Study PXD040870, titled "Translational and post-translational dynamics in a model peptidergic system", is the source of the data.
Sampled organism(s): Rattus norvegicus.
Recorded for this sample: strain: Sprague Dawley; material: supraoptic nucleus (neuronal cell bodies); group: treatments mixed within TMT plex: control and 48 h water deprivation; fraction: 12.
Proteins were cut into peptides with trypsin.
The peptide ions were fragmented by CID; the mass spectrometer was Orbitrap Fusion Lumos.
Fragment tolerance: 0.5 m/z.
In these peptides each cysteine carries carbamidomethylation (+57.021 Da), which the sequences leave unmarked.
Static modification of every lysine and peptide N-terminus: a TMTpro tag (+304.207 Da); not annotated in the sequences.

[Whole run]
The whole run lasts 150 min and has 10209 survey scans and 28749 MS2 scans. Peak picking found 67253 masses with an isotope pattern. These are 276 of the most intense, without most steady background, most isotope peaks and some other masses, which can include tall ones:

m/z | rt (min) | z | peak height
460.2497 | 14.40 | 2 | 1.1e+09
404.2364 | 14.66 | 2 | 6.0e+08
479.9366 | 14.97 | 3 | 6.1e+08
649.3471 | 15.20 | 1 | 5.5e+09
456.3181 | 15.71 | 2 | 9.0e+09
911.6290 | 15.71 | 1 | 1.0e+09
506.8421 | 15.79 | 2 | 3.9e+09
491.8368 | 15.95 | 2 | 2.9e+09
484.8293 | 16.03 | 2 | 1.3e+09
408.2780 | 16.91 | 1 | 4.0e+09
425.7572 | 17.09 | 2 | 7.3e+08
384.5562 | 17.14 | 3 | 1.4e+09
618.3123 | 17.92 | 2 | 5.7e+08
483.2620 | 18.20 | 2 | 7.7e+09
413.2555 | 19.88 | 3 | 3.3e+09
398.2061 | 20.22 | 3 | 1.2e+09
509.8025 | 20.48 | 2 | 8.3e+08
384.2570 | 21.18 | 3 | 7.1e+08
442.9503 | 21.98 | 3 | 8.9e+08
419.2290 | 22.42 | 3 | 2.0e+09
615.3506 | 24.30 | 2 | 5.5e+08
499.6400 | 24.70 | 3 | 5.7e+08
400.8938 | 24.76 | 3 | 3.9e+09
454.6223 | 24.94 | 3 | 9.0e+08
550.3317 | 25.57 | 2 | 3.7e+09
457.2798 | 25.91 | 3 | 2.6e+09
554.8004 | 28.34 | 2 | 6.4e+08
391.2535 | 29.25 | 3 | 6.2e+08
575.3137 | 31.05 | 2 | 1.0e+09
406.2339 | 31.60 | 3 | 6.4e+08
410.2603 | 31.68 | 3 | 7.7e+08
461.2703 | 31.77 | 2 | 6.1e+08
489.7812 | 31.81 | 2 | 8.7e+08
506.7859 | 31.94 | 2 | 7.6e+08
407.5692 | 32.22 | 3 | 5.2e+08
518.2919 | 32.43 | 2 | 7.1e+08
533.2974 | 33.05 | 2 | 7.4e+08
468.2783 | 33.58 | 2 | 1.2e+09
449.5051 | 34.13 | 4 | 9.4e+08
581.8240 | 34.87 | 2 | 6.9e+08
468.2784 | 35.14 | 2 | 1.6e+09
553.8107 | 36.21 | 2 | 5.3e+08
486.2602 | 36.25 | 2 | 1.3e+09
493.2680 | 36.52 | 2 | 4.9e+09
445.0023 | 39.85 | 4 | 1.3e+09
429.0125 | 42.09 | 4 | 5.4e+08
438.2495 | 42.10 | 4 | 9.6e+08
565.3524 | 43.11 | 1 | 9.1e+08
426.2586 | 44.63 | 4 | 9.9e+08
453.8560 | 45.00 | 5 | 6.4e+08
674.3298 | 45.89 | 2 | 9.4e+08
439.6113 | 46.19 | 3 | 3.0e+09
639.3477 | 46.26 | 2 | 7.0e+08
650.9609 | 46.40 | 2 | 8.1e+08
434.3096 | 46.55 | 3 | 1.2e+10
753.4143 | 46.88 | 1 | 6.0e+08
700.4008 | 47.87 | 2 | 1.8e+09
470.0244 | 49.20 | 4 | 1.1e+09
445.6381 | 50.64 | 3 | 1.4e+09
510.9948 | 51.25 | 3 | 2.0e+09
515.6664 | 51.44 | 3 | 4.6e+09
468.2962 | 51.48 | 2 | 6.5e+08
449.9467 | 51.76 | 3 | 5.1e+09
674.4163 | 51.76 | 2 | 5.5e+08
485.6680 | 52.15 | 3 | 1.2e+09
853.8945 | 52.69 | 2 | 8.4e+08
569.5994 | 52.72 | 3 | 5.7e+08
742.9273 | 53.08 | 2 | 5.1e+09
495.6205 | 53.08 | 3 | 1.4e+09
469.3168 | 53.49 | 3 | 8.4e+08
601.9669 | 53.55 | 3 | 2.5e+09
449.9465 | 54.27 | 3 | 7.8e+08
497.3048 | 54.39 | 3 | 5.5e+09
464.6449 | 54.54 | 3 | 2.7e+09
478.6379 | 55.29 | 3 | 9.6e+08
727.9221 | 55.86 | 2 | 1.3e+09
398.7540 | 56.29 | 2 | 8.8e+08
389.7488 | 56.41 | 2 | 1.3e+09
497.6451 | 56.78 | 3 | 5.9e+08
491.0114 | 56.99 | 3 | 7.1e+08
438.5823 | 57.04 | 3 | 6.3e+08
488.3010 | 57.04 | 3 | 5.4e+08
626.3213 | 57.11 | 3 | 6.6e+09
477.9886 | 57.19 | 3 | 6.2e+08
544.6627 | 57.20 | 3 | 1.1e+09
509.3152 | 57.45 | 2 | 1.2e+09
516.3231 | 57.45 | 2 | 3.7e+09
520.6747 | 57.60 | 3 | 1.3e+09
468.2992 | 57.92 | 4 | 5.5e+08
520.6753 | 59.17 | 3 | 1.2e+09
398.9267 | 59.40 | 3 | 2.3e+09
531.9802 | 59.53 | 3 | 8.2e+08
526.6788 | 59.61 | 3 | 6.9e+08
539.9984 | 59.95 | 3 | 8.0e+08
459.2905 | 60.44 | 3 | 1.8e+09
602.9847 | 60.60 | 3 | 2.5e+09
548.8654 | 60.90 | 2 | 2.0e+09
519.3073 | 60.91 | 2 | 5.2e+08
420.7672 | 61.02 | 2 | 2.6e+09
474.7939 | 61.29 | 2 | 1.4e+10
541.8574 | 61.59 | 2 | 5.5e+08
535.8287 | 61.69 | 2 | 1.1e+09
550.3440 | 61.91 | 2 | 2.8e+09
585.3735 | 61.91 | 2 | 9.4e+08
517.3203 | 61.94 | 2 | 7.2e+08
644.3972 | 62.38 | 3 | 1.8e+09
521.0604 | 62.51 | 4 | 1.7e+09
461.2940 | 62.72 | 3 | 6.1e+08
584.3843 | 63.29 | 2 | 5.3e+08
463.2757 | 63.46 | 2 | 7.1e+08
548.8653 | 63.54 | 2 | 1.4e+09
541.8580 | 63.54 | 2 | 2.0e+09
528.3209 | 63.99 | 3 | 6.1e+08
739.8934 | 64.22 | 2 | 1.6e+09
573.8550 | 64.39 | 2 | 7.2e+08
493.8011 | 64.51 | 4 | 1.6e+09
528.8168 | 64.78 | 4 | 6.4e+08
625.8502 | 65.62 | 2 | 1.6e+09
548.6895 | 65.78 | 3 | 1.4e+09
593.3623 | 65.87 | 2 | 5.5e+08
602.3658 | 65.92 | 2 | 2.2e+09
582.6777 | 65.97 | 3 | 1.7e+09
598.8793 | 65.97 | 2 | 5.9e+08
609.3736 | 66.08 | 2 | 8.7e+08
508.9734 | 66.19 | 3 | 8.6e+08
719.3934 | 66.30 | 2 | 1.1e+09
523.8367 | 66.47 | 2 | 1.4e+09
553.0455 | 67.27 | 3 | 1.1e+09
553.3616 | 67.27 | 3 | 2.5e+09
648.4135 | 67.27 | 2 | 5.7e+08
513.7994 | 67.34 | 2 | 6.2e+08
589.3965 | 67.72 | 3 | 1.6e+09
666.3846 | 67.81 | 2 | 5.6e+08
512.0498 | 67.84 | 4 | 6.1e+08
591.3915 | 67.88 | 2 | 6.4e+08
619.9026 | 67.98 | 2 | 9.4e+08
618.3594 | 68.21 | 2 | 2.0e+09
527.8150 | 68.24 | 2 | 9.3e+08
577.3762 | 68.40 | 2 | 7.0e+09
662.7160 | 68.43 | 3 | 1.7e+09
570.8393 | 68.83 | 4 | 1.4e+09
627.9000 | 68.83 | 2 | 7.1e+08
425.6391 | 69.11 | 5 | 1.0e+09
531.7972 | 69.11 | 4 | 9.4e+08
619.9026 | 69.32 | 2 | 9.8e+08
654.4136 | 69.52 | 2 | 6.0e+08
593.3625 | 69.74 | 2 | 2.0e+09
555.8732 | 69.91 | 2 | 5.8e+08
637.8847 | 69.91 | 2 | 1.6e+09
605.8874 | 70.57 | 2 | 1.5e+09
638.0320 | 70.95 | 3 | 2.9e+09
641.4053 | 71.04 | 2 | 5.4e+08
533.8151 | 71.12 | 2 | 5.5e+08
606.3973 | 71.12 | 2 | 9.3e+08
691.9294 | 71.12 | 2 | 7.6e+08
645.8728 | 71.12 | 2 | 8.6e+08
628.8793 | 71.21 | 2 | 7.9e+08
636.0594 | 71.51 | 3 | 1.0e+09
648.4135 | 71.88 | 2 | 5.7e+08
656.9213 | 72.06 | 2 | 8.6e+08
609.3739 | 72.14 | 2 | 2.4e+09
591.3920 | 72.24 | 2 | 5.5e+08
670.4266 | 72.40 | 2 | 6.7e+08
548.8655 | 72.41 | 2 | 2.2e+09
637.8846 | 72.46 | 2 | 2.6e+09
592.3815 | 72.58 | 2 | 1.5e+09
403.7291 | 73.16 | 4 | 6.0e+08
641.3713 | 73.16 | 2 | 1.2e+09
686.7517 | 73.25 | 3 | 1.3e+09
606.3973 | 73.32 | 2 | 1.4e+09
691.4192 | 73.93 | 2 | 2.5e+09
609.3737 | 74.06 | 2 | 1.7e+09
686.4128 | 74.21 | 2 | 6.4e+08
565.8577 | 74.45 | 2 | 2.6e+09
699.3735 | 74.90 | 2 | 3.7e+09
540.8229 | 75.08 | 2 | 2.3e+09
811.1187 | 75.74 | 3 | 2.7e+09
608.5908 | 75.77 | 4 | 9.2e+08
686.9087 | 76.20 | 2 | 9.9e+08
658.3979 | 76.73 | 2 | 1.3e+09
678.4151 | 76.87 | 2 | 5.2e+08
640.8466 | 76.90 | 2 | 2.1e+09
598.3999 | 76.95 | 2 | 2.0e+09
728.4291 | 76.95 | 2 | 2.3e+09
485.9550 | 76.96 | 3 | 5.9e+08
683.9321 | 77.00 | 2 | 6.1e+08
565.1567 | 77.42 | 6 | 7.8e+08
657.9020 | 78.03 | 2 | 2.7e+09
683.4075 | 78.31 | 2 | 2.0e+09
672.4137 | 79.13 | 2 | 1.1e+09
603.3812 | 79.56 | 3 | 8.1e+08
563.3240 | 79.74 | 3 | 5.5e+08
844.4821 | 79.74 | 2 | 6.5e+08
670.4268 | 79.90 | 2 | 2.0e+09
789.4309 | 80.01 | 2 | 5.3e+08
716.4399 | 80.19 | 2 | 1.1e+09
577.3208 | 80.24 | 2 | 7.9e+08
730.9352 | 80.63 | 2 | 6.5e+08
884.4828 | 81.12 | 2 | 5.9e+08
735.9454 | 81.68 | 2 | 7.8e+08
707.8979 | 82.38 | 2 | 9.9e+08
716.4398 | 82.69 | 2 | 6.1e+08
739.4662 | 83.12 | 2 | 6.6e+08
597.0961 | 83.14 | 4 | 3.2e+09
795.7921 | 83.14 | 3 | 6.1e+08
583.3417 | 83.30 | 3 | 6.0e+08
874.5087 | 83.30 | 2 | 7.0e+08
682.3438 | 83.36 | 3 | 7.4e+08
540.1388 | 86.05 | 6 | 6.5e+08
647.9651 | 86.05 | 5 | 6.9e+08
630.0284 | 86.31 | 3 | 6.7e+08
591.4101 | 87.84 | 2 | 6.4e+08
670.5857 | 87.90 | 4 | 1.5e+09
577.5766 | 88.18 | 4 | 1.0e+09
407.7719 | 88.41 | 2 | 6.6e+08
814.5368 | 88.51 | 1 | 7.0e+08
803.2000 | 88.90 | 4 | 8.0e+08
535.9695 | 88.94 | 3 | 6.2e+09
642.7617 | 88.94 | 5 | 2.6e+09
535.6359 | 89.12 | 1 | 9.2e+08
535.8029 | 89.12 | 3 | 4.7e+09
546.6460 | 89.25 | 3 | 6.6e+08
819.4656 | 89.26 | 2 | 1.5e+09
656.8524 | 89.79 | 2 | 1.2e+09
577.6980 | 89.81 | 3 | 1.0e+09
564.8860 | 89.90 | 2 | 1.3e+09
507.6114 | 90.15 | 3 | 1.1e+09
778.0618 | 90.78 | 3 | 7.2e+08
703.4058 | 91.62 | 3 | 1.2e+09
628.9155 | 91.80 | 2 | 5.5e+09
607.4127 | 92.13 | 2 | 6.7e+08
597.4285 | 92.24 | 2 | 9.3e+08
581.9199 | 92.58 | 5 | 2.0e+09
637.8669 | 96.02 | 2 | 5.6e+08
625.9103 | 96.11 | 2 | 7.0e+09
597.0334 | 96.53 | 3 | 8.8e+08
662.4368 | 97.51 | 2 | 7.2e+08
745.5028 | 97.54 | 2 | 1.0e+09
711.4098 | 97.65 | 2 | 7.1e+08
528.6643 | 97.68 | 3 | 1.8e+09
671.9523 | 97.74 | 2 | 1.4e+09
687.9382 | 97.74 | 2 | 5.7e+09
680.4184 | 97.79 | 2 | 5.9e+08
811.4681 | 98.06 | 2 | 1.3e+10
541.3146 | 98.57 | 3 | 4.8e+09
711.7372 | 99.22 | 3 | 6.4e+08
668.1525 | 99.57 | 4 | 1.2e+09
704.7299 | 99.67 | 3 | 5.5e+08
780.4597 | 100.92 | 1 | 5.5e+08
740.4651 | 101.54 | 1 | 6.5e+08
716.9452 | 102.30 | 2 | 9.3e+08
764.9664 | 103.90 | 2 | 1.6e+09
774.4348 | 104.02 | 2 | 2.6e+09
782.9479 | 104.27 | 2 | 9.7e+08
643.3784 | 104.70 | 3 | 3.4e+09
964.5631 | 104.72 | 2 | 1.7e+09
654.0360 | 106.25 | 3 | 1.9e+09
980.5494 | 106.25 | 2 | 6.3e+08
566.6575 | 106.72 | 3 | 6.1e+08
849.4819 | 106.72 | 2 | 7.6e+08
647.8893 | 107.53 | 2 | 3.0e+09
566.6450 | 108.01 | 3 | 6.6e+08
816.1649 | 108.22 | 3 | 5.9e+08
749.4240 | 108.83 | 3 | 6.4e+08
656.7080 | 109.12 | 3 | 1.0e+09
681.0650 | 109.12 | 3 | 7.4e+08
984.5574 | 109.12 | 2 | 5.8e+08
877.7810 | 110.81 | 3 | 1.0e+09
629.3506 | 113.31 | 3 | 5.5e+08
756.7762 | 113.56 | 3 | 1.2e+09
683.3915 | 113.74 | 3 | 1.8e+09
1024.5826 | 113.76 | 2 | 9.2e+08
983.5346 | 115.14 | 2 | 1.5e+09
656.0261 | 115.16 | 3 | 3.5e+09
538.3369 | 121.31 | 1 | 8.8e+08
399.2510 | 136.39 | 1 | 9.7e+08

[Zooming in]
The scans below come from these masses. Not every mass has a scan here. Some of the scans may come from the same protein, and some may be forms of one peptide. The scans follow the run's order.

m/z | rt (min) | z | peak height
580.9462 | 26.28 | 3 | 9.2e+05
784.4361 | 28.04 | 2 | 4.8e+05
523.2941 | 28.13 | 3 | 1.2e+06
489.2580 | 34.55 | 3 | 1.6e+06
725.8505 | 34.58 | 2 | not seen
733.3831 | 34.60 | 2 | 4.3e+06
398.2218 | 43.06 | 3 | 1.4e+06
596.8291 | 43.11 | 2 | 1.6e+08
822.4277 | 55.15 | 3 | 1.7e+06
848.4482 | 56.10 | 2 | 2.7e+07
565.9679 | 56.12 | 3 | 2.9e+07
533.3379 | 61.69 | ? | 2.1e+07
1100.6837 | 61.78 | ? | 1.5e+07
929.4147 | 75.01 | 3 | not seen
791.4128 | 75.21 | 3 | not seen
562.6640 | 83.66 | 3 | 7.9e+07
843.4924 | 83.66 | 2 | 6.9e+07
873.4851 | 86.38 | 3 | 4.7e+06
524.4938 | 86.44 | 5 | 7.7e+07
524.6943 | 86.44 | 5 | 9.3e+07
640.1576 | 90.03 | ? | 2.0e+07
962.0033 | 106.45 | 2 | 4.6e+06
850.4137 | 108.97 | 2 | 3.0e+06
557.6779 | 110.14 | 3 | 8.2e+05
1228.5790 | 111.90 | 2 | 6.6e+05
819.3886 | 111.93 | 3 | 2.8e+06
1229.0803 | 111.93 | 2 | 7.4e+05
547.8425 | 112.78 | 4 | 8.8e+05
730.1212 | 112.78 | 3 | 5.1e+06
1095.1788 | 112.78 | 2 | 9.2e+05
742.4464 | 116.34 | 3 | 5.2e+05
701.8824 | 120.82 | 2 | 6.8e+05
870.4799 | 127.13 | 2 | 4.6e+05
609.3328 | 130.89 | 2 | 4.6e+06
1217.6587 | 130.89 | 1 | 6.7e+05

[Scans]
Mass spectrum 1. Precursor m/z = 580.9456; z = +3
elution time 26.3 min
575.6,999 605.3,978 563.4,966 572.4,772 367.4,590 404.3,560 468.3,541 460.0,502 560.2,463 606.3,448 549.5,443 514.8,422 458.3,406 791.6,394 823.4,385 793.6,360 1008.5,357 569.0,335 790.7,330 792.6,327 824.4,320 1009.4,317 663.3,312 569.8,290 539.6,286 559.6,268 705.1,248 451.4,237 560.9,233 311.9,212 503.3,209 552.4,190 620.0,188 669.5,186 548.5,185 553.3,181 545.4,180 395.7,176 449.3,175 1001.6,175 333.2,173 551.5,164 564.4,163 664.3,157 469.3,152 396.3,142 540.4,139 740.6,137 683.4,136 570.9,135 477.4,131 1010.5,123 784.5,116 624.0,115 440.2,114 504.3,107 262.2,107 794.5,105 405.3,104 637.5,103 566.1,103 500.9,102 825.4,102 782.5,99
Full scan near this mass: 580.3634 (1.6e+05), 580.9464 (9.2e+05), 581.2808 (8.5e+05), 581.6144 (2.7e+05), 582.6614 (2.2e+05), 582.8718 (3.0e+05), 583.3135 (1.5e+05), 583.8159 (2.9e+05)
Explained peaks: 262.2 y2, 333.2 y3, 404.3 y4, 503.3 y5, 663.3 y6, 823.4 y7, 1008.5 y9, 569.0 y10++, 637.5 y11++, 468.3 b1, 605.3 b2, 367.4 b3++, 460.0 b5++, 620.0 b7++, 669.5 b8++, 705.1 b9++, 740.6 b10++, 440.2 a1, 405.3 y4 isotope, 469.3 b1 isotope, 606.3 b2 isotope, 664.3 y6 isotope
Rank 1: YHQGQCCVAASR
P(correct): 0.99

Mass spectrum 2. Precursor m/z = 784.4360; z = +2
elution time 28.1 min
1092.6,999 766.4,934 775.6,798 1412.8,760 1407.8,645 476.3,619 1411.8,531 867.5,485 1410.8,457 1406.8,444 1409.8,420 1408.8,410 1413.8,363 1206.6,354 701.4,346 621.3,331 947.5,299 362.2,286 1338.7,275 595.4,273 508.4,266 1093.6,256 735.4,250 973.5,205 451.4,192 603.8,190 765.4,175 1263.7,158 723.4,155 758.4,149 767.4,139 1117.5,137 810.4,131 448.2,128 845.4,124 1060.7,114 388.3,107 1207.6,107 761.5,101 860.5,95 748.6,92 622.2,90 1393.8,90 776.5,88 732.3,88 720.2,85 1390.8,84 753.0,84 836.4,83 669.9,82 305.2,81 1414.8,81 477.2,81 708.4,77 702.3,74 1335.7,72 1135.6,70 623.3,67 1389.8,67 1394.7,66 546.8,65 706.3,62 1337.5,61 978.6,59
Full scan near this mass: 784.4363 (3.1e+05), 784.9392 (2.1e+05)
Explained peaks: 451.4 y1, 508.4 y2, 595.4 y3, 723.4 y4, 810.4 y5, 867.5 y6, 1092.6 y8, 546.8 y8++, 1206.6 y9, 603.8 y9++, 362.2 b1, 476.3 b2, 701.4 b4, 758.4 b5, 845.4 b6, 973.5 b7, 1060.7 b8, 1117.5 b9, 706.3 y4-NH3, 978.6 y7-NH3, 448.2 a2, 775.6 precursor-H2O++, 477.2 b2 isotope, 702.3 b4 isotope, 1093.6 y8 isotope, 1207.6 y9 isotope
Rank 1: GNPQGSQSGK
P(correct): 0.99

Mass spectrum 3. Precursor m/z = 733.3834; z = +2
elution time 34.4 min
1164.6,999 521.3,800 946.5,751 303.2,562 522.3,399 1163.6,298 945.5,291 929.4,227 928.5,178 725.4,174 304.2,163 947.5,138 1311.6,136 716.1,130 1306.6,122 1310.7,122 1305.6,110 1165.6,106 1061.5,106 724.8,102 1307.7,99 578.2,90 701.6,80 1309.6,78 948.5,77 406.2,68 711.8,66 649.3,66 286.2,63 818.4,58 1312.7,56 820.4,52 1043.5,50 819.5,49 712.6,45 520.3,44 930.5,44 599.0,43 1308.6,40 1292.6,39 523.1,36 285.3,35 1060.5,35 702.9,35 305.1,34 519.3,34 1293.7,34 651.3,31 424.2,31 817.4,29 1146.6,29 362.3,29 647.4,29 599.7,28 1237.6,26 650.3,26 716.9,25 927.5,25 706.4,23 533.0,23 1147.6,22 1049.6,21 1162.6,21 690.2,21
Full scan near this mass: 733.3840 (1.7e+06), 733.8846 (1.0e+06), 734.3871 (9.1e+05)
Explained peaks: 303.2 y2, 519.3 y4, 647.4 y5, 817.4 y7, 945.5 y8, 1060.5 y9, 406.2 b1, 521.3 b2, 649.3 b3, 706.4 b4, 819.5 b5, 1163.6 b8, 286.2 y2-NH3, 927.5 y8-H2O, 928.5 y8-NH3, 1043.5 y9-NH3, 929.4 b6-H2O, 1146.6 b8-NH3, 650.3 b3 isotope, 1147.6 b8-NH3 isotope
Rank 1: TN(deam)QGLQTDQR
P(correct): 0.99

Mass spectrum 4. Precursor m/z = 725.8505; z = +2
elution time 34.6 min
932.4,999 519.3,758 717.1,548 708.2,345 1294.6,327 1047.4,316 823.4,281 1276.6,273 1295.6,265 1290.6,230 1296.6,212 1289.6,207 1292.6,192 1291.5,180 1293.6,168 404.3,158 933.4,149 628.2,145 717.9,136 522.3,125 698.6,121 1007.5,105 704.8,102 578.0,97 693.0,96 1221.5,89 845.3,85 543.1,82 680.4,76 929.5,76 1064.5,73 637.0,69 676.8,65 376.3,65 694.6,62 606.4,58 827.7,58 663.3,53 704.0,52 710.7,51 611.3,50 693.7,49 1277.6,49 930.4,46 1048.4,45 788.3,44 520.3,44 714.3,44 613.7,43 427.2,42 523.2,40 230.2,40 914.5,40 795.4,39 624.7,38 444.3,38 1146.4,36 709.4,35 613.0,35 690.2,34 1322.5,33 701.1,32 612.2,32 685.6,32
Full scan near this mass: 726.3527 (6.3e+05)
Explained peaks: 444.3 y4, 628.2 y6, 788.3 y7, 845.3 y8, 932.4 y9, 1047.4 y10, 404.3 b1, 519.3 b2, 606.4 b3, 663.3 b4, 823.4 b5, 1007.5 b7, 1064.5 b8, 1276.6 b10, 427.2 y4-NH3, 611.3 y6-NH3, 914.5 y9-H2O, 376.3 a1, 795.4 a5, 717.1 precursor-H2O++, 520.3 b2 isotope, 933.4 y9 isotope, 1048.4 y10 isotope, 1277.6 b10 isotope
Rank 1: VDSGCPSGPDR
P(correct): 0.99

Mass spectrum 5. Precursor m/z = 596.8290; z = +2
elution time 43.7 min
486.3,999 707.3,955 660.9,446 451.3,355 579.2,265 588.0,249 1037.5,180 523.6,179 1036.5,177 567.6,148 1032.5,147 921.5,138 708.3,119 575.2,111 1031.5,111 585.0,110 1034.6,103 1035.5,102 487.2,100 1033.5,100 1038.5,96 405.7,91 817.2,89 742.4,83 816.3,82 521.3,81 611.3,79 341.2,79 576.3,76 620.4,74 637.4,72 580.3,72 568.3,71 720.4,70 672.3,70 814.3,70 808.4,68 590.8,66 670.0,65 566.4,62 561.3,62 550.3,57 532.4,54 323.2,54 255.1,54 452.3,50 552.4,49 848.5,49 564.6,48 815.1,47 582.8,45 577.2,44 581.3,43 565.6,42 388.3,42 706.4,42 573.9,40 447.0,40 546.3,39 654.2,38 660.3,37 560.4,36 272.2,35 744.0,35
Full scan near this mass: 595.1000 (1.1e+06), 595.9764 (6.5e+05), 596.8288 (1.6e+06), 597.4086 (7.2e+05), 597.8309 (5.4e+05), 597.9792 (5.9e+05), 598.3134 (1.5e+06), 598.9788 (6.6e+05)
Explained peaks: 272.2 y2, 486.3 y4, 672.3 y6, 521.3 b2, 707.3 b4, 808.4 b5, 921.5 b6, 255.1 y2-NH3, 588.0 precursor-H2O++, 487.2 y4 isotope, 708.3 b4 isotope
Rank 1: SEADTLPR
P(correct): 0.95

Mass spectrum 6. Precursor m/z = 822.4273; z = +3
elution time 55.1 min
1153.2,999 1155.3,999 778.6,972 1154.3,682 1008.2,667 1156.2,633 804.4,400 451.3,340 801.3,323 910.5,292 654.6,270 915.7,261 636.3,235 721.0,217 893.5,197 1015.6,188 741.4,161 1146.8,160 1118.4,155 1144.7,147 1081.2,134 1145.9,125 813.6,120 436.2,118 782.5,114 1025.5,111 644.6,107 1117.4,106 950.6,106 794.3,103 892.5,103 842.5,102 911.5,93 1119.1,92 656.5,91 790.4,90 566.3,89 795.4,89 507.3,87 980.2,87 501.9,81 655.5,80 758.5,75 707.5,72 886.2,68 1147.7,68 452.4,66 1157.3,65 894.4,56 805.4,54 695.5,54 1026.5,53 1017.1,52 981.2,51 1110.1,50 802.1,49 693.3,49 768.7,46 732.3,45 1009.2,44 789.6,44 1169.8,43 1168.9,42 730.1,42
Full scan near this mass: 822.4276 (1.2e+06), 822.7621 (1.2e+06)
Explained peaks: 451.3 y1, 566.3 y2, 695.5 y3, 782.5 y4, 910.5 y5, 1025.5 y6, 915.7 y11++, 980.2 y12++, 1015.6 y13++, 436.2 b1, 507.3 b2, 636.3 b3, 693.3 b4, 656.5 b7++, 721.0 b8++, 778.6 b9++, 842.5 b10++, 950.6 b12++, 1008.2 b13++, 892.5 y5-H2O, 893.5 y5-NH3, 813.6 y9-H2O++, 804.4 b5-H2O, 794.3 y8++ or a5, 452.4 y1 isotope, 805.4 b5-H2O isotope, 894.4 y5-NH3 isotope, 911.5 y5 isotope, 1026.5 y6 isotope
Rank 1: MAEGEGKEDQSEDK
P(correct): 0.99

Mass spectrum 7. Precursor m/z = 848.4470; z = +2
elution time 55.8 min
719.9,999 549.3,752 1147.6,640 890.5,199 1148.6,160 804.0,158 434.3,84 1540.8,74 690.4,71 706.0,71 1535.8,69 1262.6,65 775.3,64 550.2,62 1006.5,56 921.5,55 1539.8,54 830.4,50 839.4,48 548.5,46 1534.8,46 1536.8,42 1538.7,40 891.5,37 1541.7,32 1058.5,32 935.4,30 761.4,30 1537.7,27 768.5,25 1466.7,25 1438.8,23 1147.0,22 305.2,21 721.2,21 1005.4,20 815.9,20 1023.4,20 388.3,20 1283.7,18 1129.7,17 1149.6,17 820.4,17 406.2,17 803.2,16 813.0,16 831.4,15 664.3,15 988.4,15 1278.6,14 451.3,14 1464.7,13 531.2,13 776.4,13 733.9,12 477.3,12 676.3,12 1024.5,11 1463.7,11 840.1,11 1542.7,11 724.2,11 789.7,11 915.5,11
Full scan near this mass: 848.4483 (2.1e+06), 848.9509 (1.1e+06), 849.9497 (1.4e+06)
Explained peaks: 690.4 y4, 761.4 y5, 921.5 y6, 1147.6 y8, 1262.6 y9, 434.3 b1, 549.3 b2, 775.3 b4, 935.4 b5, 1006.5 b6, 1438.8 b7, 719.9 b7++, 1535.8 b8, 768.5 b8++, 804.0 b9++, 839.4 precursor-H2O++, 550.2 b2 isotope, 776.4 b4 isotope, 1148.6 y8 isotope, 1536.8 b8 isotope
Rank 1: EDPECAKPAA
P(correct): 0.99

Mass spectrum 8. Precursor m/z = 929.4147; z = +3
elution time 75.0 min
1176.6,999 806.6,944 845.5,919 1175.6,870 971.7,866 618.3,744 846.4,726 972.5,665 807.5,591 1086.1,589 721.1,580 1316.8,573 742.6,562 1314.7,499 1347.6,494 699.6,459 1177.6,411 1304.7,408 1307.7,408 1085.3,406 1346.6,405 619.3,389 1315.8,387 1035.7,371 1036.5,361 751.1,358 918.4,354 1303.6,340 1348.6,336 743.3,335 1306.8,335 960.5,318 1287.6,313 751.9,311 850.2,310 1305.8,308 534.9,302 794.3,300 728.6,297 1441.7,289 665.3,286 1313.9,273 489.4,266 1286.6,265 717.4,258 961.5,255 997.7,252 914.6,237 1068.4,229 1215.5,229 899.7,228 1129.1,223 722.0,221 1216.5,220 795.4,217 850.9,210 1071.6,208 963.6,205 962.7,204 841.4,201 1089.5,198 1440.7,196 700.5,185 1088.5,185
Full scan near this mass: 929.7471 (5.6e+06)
Explained peaks: 618.3 y5, 717.4 y6, 845.5 y7, 960.5 y8, 1088.5 y9, 1175.6 y10, 1303.6 y11, 1440.7 y12, 721.1 y12++, 665.3 b3, 794.3 b4, 1068.4 b6, 1215.5 b7, 1346.6 b8, 742.6 b9++, 806.6 b10++, 850.2 b11++, 971.7 b13++, 1035.7 b14++, 1085.3 b15++, 1306.8 b19++, 1071.6 y9-NH3, 1286.6 y11-NH3, 619.3 y5 isotope, 1216.5 b7 isotope
Rank 1: CAEENCFMHQSQDQVSLNER
P(correct): 0.99

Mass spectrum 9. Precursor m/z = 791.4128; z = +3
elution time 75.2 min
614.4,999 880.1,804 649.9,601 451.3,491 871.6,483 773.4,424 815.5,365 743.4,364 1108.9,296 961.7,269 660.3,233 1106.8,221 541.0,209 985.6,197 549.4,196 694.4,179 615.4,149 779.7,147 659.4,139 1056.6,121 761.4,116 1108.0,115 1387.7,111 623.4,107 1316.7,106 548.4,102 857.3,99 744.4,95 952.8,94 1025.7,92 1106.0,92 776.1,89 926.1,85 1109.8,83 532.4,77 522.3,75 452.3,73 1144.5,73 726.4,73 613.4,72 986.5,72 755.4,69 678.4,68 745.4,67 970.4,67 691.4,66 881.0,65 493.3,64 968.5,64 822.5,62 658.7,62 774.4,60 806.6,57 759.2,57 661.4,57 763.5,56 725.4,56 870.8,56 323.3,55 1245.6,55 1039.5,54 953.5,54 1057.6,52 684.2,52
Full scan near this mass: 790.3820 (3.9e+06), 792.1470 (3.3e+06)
Explained peaks: 451.3 y1, 614.4 y2, 743.4 y3, 871.6 y4, 985.6 y5, 493.3 y5++, 1056.6 y6, 857.3 y12++, 532.4 b2, 660.3 b3, 1144.5 b7, 1245.6 b8, 623.4 b8++, 1316.7 b9, 1387.7 b10, 694.4 b10++, 815.5 b12++, 880.1 b13++, 961.7 b14++, 725.4 y3-H2O, 726.4 y3-NH3, 1039.5 y6-NH3, 649.9 b9-H2O++, 761.4 a4, 452.3 y1 isotope, 615.4 y2 isotope, 661.4 b3 isotope, 744.4 y3 isotope, 986.5 y5 isotope, 1057.6 y6 isotope
Rank 1: NIQEPEETAANQEYK
P(correct): 0.99

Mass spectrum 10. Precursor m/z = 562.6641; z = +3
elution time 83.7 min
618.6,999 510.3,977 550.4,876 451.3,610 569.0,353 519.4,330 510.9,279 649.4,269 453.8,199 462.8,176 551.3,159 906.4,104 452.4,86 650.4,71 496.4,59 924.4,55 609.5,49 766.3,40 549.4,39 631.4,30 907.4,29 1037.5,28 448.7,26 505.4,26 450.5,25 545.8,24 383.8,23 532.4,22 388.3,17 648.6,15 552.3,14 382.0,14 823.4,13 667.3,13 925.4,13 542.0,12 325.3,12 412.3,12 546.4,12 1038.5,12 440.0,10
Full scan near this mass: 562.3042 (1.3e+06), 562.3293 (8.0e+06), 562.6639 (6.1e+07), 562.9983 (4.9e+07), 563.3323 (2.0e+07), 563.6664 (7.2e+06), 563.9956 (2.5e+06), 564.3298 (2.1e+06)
Explained peaks: 451.3 y1, 550.4 y2, 649.4 y3, 667.3 b3, 766.3 b4, 383.8 b4++, 823.4 b5, 924.4 b6, 462.8 b6++, 1037.5 b7, 519.4 b7++, 569.0 b8++, 618.6 b9++, 532.4 y2-H2O, 631.4 y3-H2O, 906.4 b6-H2O, 453.8 b6-H2O++, 609.5 b9-H2O++, 510.3 y7++ or b7-H2O++, 452.4 y1 isotope, 551.3 y2 isotope, 650.4 y3 isotope, 907.4 b6-H2O isotope, 925.4 b6 isotope, 1038.5 b7 isotope
Rank 1: DSCVGTLVVK
P(correct): 0.99

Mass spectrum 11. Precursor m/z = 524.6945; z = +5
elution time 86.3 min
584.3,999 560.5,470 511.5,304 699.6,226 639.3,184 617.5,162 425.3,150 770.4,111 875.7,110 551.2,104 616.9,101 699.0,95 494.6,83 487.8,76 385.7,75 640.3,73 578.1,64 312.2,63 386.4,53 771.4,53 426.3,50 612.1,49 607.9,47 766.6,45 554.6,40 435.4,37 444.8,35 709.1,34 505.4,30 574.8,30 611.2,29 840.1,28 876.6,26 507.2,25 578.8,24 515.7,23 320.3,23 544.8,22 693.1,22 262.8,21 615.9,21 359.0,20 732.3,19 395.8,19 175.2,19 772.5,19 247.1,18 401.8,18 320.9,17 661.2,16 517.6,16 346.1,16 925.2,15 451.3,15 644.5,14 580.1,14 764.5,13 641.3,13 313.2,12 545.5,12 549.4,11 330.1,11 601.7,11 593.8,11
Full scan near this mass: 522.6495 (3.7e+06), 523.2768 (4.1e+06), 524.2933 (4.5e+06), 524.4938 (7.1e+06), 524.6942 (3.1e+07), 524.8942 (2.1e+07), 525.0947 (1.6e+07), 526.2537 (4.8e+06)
Explained peaks: 312.2 y2, 425.3 y3, 262.8 y4++, 639.3 y5, 320.3 y5++, 770.4 y6, 385.7 y6++, 435.4 y7++, 709.1 y12++, 494.6 b3++, 766.6 b8++, 511.5 b8+++, 840.1 b9++, 560.5 b9+++, 875.7 b10++, 584.3 b10+++, 617.5 b11+++, 426.3 y3 isotope, 640.3 y5 isotope, 771.4 y6 isotope
Rank 1: KIHSQEEAFAVMDVLHR selected as M+1
P(correct): 0.99

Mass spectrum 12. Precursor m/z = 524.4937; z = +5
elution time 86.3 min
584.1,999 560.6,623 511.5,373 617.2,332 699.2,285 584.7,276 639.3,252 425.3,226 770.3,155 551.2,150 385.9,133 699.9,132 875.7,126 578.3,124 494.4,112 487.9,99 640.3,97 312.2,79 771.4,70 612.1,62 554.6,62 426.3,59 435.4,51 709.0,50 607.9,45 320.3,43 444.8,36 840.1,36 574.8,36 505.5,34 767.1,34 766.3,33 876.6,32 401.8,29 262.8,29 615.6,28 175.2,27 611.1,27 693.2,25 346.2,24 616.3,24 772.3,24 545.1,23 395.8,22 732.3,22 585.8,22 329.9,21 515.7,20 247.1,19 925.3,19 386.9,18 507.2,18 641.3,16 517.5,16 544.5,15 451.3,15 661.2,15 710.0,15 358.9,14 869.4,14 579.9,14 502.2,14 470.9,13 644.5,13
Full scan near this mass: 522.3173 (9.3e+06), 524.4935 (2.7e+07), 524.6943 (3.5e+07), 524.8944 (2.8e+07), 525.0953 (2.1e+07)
Explained peaks: 175.2 y1, 312.2 y2, 425.3 y3, 262.8 y4++, 639.3 y5, 320.3 y5++, 770.3 y6, 385.9 y6++, 435.4 y7++, 709.0 y12++, 494.4 b3++, 511.5 b8+++, 840.1 b9++, 560.6 b9+++, 875.7 b10++, 584.1 b10+++, 617.2 b11+++, 699.2 b13+++, 699.9 y12-H2O++, 426.3 y3 isotope, 640.3 y5 isotope, 771.4 y6 isotope
Rank 1: KIHSQEEAFAVMDVLHR
P(correct): 0.99

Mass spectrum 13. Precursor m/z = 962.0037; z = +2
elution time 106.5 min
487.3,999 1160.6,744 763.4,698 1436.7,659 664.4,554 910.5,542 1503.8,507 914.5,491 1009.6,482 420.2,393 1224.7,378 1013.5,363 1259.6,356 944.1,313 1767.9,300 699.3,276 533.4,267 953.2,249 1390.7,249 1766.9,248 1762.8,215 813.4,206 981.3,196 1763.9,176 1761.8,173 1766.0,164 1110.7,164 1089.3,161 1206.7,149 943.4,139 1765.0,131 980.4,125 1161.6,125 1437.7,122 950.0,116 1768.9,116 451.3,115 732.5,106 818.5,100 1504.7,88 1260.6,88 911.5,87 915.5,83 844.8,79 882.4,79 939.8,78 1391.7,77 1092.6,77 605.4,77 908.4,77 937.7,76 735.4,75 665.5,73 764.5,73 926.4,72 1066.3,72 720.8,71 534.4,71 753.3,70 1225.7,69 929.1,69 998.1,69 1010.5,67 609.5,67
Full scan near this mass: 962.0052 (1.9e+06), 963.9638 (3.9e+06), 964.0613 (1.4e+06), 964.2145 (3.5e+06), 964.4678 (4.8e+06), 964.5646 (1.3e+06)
Explained peaks: 487.3 y5, 699.3 y7, 813.4 y8, 914.5 y9, 1013.5 y10, 1160.6 y11, 1259.6 y12, 1390.7 y13, 1503.8 y14, 420.2 b1, 533.4 b2, 664.4 b3, 763.4 b4, 910.5 b5, 1009.6 b6, 1110.7 b7, 1224.7 b8, 1436.7 b10, 1092.6 b7-H2O, 1206.7 b8-H2O, 735.4 a4, 882.4 a5, 953.2 precursor-H2O++, 534.4 b2 isotope, 665.5 b3 isotope, 764.5 b4 isotope, 911.5 b5 isotope, 915.5 y9 isotope, 1010.5 b6 isotope, 1161.6 y11 isotope, 1225.7 b8 isotope, 1260.6 y12 isotope, 1391.7 y13 isotope, 1437.7 b10 isotope, 1504.7 y14 isotope
Rank 1: DLMVFVTNPDGSPAR
P(correct): 0.99

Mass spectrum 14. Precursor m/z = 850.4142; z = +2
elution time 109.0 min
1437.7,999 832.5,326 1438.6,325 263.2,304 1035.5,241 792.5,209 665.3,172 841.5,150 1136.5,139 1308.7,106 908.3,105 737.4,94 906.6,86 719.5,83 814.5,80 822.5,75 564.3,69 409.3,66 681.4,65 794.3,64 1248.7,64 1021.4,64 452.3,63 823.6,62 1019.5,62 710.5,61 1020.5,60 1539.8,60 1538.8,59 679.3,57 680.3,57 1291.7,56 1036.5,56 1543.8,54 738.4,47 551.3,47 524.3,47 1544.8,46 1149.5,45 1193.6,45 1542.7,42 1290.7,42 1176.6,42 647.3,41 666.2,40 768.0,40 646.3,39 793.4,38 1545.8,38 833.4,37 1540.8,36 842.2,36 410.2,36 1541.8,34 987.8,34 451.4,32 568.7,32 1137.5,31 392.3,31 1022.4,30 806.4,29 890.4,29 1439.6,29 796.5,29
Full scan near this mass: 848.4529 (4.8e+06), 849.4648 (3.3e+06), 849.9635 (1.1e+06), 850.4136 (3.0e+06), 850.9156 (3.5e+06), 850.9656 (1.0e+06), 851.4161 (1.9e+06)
Explained peaks: 263.2 y2, 392.3 y3, 564.3 y5, 665.3 y6, 794.3 y7, 908.3 y8, 1021.4 y9, 679.3 b3, 792.5 b4, 906.6 b5, 1035.5 b6, 1136.5 b7, 1193.6 b8, 1308.7 b9, 1437.7 b10, 647.3 y6-H2O, 890.4 y8-H2O, 1176.6 b8-NH3, 1290.7 b9-H2O, 1291.7 b9-NH3, 841.5 precursor-H2O++, 666.2 y6 isotope, 793.4 b4 isotope, 1022.4 y9 isotope, 1036.5 b6 isotope, 1137.5 b7 isotope, 1438.6 b10 isotope
Rank 1: TCLLNETGDEPF
P(correct): 0.99

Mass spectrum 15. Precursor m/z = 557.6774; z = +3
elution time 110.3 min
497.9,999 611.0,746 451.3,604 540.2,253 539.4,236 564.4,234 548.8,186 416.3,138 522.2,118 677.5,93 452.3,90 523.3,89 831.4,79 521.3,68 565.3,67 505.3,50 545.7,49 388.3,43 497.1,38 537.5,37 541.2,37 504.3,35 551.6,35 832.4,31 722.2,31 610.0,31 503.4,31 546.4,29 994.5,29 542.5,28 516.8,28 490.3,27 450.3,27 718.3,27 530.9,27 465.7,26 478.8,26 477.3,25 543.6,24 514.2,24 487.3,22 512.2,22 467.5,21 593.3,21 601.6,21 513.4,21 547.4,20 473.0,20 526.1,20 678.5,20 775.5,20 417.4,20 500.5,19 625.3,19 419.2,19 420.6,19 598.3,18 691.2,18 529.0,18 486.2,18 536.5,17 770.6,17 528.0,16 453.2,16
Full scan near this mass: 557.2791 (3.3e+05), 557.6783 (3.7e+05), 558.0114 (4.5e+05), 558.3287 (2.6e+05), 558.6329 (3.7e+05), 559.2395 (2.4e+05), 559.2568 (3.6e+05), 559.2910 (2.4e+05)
Explained peaks: 451.3 y1, 564.4 y2, 677.5 y3, 477.3 y5++, 718.3 b4, 831.4 b5, 416.3 b5++, 994.5 b6, 497.9 b6++, 611.0 b8++, 452.3 y1 isotope, 565.3 y2 isotope, 678.5 y3 isotope, 832.4 b5 isotope
Rank 1: NPMALYILK
P(correct): 0.99

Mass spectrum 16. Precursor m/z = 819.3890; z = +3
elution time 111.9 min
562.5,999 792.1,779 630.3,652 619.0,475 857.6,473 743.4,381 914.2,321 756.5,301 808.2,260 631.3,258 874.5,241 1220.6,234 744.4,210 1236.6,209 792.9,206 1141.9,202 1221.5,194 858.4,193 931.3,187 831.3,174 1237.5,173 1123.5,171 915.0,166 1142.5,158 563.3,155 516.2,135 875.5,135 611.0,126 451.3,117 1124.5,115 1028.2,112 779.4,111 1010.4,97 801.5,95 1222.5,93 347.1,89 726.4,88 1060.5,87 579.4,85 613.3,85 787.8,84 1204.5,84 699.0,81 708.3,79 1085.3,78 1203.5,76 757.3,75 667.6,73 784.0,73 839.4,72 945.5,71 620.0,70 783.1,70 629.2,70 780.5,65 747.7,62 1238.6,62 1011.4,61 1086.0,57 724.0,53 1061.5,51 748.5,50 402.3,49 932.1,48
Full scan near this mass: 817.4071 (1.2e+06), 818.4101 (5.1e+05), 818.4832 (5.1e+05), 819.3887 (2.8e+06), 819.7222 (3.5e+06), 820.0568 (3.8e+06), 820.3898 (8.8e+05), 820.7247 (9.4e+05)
Explained peaks: 402.3 y3, 516.2 y4, 630.3 y5, 743.4 y6, 874.5 y7, 945.5 y8, 1060.5 y9, 1220.6 y10, 611.0 y10++, 667.6 y11++, 724.0 y12++, 708.3 b3, 839.4 b4, 1010.4 b6, 1123.5 b7, 562.5 b7++, 1236.6 b8, 619.0 b8++, 699.0 b9++, 756.5 b10++, 792.1 b11++, 857.6 b12++, 914.2 b13++, 1028.2 b15++, 1085.3 b16++, 1141.9 b17++, 613.3 y5-NH3, 726.4 y6-NH3, 1203.5 y10-NH3, 631.3 y5 isotope, 744.4 y6 isotope, 875.5 y7 isotope, 1011.4 b6 isotope, 1061.5 y9 isotope, 1124.5 b7 isotope, 1221.5 y10 isotope, 1237.5 b8 isotope
Rank 1: ECNMGNLICDAMINNNLR
P(correct): 0.99

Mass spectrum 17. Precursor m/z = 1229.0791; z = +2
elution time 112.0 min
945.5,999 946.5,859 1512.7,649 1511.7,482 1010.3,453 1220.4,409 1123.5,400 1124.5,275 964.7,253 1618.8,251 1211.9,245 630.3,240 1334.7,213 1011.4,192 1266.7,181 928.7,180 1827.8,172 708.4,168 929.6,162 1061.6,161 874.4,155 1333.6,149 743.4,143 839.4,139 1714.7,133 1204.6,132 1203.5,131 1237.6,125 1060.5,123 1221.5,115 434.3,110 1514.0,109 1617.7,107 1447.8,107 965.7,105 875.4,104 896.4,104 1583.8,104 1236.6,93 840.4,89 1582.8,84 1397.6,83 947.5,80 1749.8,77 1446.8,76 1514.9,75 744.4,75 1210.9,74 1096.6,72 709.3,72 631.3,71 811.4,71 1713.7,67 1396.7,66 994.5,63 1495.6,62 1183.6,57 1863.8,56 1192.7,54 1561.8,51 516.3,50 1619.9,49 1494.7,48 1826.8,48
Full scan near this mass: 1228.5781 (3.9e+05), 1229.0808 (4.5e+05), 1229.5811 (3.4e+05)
Against scan 16, this peptide measures about 1.00 Da heavier. Recurring here: that scan's b3, b4, y4, y5, y6, y7, y8 and y9.
Explained peaks: 516.3 y4, 630.3 y5, 743.4 y6, 874.4 y7, 945.5 y8, 1060.5 y9, 1333.6 y11, 1446.8 y12, 1561.8 y13, 1618.8 y14, 1749.8 y15, 1863.8 y16, 434.3 b1, 708.4 b3, 839.4 b4, 896.4 b5, 1011.4 b6, 1124.5 b7, 1237.6 b8, 1397.6 b9, 1512.7 b10, 1583.8 b11, 1714.7 b12, 1827.8 b13, 1203.5 y10-NH3, 994.5 b6-NH3, 1494.7 b10-H2O, 1495.6 b10-NH3, 811.4 a4, 1096.6 a7, 1220.4 precursor-H2O++, 631.3 y5 isotope, 709.3 b3 isotope, 744.4 y6 isotope, 840.4 b4 isotope, 875.4 y7 isotope, 1619.9 y14 isotope
Rank 1: ECNMGN(deam)LICDAMINNNLR
P(correct): 0.80
Other candidates: ECNMGNLICDAMINNNLR selected as M+1 [0.05]

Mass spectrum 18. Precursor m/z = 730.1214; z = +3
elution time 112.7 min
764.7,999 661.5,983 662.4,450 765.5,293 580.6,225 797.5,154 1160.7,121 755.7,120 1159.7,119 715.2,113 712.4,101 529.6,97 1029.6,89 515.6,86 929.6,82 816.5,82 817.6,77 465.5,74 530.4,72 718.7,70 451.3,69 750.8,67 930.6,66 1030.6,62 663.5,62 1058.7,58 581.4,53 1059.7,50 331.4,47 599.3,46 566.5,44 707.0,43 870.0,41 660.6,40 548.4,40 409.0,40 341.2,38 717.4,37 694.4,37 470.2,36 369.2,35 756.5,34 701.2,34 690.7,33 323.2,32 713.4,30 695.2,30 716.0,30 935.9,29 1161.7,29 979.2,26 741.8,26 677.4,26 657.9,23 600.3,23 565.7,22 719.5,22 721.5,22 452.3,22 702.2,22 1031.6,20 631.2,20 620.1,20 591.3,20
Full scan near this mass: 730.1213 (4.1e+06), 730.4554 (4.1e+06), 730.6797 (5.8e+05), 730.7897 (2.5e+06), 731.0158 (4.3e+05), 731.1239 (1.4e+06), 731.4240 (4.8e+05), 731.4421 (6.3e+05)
Explained peaks: 451.3 y1, 661.5 y3, 1029.6 y7, 515.6 y7++, 717.4 b4, 816.5 b5, 929.6 b6, 1058.7 b7, 529.6 b7++, 1159.7 b8, 580.6 b8++, 715.2 b11++, 764.7 b12++, 755.7 b12-H2O++, 452.3 y1 isotope, 662.4 y3 isotope, 1030.6 y7 isotope
Rank 1: TVVIVIETPDGVPIK
P(correct): 0.99

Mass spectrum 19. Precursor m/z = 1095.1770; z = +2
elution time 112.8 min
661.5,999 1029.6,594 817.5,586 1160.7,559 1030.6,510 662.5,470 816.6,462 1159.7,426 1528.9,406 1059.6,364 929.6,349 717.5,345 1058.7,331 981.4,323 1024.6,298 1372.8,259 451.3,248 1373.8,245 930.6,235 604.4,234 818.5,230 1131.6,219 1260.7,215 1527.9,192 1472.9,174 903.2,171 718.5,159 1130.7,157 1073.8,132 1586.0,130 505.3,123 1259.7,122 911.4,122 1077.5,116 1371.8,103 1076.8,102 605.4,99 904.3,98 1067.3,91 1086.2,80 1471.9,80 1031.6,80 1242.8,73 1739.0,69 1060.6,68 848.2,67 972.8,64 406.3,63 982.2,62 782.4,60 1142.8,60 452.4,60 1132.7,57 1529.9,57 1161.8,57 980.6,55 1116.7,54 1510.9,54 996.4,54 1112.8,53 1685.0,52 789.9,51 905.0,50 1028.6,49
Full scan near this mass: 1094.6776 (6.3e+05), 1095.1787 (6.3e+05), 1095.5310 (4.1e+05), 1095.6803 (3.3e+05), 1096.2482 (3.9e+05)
Explained peaks: 451.3 y1, 661.5 y3, 817.5 y5, 1029.6 y7, 1130.7 y8, 1259.7 y9, 1372.8 y10, 1471.9 y11, 406.3 b1, 505.3 b2, 604.4 b3, 717.5 b4, 816.6 b5, 929.6 b6, 1058.7 b7, 1159.7 b8, 1371.8 b10, 1527.9 b12, 1112.8 y8-H2O, 1242.8 y9-NH3, 1142.8 b8-NH3, 1510.9 b12-NH3, 452.4 y1 isotope, 605.4 b3 isotope, 662.5 y3 isotope, 718.5 b4 isotope, 818.5 y5 isotope, 930.6 b6 isotope, 1373.8 y10 isotope
Rank 1: TVVIVIETPDGVPIK selected as M+1
P(correct): 0.99

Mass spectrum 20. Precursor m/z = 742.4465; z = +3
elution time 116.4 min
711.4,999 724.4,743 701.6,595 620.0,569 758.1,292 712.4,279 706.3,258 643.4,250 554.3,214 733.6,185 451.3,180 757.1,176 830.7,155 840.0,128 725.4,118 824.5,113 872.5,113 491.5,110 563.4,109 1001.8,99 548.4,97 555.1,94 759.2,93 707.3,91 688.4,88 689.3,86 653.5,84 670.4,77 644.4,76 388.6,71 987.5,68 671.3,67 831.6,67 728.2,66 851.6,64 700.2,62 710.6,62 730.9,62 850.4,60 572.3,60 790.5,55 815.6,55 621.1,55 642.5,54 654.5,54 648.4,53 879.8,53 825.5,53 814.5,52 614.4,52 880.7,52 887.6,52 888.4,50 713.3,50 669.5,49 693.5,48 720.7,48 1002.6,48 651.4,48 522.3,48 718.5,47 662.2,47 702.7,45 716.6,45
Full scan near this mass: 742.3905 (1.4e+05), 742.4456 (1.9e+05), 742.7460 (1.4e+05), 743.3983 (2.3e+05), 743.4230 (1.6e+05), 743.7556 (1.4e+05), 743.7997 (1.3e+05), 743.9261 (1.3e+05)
Explained peaks: 451.3 y1, 614.4 y2, 711.4 y3, 824.5 y4, 987.5 y5, 572.3 b3, 643.4 b4, 491.5 b7++, 563.4 b9++, 620.0 b10++, 701.6 b11++, 758.1 b12++, 554.3 b3-H2O or b9-H2O++, 644.4 b4 isotope, 712.4 y3 isotope, 825.5 y4 isotope
Rank 1: GPLAPQISGLYLPYK
P(correct): 0.99

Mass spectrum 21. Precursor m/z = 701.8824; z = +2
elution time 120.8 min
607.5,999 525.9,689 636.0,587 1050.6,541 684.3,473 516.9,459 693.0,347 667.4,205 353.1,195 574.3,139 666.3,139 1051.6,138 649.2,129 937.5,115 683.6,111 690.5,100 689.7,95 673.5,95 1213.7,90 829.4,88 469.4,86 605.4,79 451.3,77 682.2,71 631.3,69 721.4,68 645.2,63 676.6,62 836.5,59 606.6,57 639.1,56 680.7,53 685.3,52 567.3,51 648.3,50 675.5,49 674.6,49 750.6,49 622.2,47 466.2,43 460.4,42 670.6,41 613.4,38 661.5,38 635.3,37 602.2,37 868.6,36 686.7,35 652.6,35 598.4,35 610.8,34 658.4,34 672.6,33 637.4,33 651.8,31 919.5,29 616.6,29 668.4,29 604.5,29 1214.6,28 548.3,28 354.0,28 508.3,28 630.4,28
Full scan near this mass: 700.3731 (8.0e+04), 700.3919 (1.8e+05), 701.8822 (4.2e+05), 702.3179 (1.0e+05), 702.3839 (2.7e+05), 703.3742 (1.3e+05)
Explained peaks: 353.1 y3, 466.2 y4, 567.3 y5, 682.2 y6, 829.4 y7, 574.3 b3, 721.4 b4, 836.5 b5, 937.5 b6, 1050.6 b7, 1213.7 b8, 919.5 b6-H2O, 693.0 precursor-H2O++, 354.0 y3 isotope, 1051.6 b7 isotope, 1214.6 b8 isotope
Rank 1: GLVFDTLYGN
P(correct): 0.99

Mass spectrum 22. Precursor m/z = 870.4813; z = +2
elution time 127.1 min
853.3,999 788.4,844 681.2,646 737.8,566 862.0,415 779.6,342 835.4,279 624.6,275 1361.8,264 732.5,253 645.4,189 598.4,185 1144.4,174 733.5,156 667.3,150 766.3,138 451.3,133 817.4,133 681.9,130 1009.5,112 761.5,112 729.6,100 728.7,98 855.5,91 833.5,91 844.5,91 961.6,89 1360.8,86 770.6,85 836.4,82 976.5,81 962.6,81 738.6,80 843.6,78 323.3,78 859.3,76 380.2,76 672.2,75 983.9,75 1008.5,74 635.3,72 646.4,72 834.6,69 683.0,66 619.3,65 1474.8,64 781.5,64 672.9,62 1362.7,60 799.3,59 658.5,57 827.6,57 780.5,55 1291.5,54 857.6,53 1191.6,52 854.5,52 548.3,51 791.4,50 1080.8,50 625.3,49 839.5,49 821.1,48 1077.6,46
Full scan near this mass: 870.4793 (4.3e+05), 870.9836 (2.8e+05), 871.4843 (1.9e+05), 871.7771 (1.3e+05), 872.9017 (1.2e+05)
Explained peaks: 380.2 y3, 779.6 y7, 1008.5 y9, 619.3 b3, 732.5 b4, 833.5 b5, 961.6 b6, 1360.8 b10, 761.5 y7-H2O, 733.5 b4 isotope, 780.5 y7 isotope
Rank 1: SNLLTQDNGILTF
P(correct): 0.65
Other candidates: anything else [0.35]

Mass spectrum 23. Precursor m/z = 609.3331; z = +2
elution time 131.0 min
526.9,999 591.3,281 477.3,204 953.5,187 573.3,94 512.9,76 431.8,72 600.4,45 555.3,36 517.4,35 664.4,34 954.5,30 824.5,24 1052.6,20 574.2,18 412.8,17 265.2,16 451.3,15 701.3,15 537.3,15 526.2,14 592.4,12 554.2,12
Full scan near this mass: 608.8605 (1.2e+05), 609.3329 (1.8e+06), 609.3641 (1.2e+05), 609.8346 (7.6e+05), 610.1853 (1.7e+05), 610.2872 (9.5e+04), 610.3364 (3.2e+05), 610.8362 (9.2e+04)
Explained peaks: 265.2 y2, 517.4 b2, 664.4 b3, 824.5 b4, 953.5 b5, 1052.6 b6, 600.4 precursor-H2O++, 954.5 b5 isotope
Rank 1: LVFCEVF
P(correct): 0.90

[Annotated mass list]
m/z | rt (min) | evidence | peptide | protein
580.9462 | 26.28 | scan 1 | YHQGQCCVAASR | Aldh1a1
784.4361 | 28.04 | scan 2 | GNPQGSQSGK | Tyk2
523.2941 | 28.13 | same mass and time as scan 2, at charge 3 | GNPQGSQSGK | Tyk2
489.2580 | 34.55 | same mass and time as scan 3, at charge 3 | TN(deam)QGLQTDQR | C3
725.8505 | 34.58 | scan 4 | VDSGCPSGPDR | Tyk2
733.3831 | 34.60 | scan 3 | TN(deam)QGLQTDQR | C3
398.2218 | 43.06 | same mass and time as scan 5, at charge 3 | SEADTLPR | Hepacam
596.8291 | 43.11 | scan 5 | SEADTLPR | Hepacam
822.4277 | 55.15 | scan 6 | MAEGEGKEDQSEDK | Tgfb1i1
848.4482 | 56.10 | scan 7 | EDPECAKPAA | C3
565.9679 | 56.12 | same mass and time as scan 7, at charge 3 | EDPECAKPAA | C3
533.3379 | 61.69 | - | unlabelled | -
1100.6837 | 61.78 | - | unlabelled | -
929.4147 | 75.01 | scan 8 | CAEENCFMHQSQDQVSLNER | C3
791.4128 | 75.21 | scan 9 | NIQEPEETAANQEYK | Palld
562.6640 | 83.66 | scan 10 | DSCVGTLVVK | C3
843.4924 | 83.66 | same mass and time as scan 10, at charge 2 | DSCVGTLVVK | C3
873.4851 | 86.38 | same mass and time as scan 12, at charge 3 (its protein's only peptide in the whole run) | KIHSQEEAFAVMDVLHR | Pdxk (rests on one peptide)
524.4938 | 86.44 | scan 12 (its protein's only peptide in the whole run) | KIHSQEEAFAVMDVLHR | Pdxk (rests on one peptide)
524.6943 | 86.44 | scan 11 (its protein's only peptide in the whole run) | KIHSQEEAFAVMDVLHR selected as M+1 | Pdxk (rests on one peptide)
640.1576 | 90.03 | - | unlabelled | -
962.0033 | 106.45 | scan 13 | DLMVFVTNPDGSPAR | C3
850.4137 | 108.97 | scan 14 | TCLLNETGDEPF | Glul
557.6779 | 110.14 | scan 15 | NPMALYILK | Hepacam
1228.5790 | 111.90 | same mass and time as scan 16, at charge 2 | ECNMGNLICDAMINNNLR | Nt5e
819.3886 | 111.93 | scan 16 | ECNMGNLICDAMINNNLR | Nt5e
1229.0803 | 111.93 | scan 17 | ECNMGN(deam)LICDAMINNNLR (uncertain) | Nt5e
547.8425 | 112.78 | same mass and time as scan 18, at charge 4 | TVVIVIETPDGVPIK | C3
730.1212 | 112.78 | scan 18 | TVVIVIETPDGVPIK | C3
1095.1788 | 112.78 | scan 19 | TVVIVIETPDGVPIK selected as M+1 | C3
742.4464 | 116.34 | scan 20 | GPLAPQISGLYLPYK | Nt5e
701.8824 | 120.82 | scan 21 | GLVFDTLYGN | Nt5c2
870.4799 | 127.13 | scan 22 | SNLLTQDNGILTF (uncertain) | Nomo1, if the peptide is right
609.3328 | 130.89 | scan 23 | LVFCEVF | Glul
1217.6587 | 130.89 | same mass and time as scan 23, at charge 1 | LVFCEVF | Glul

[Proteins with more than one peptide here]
- Scans 2 and 4: 2 peptides of Tyrosine-protein kinase (Tyk2, A0ABK0LYP8). These scans cover residues 346-355 and 620-630 of its 1193 residues.
- Scans 3, 7, 8, 10, 13, 18 and 19: 6 peptides of Complement C3 (C3, P01026). These scans cover residues 162-176, 371-385, 556-565, 647-666 and 1513-1532 of its 1663 residues.
- Scans 5 and 15: 2 peptides of Hepatic and glial cell adhesion molecule (Hepacam, A0A8I6B3X3). These scans cover residues 293-300 and 308-316 of its 418 residues.
- Scans 14 and 23: 2 peptides of Glutamine synthetase (Glul, P09606). These scans cover residues 96-102 and 358-369 of its 373 residues.
- Scans 16, 17 and 20: 2 peptides of 5'-nucleotidase (Nt5e, P21588). These scans cover residues 150-164 and 359-376 of its 576 residues.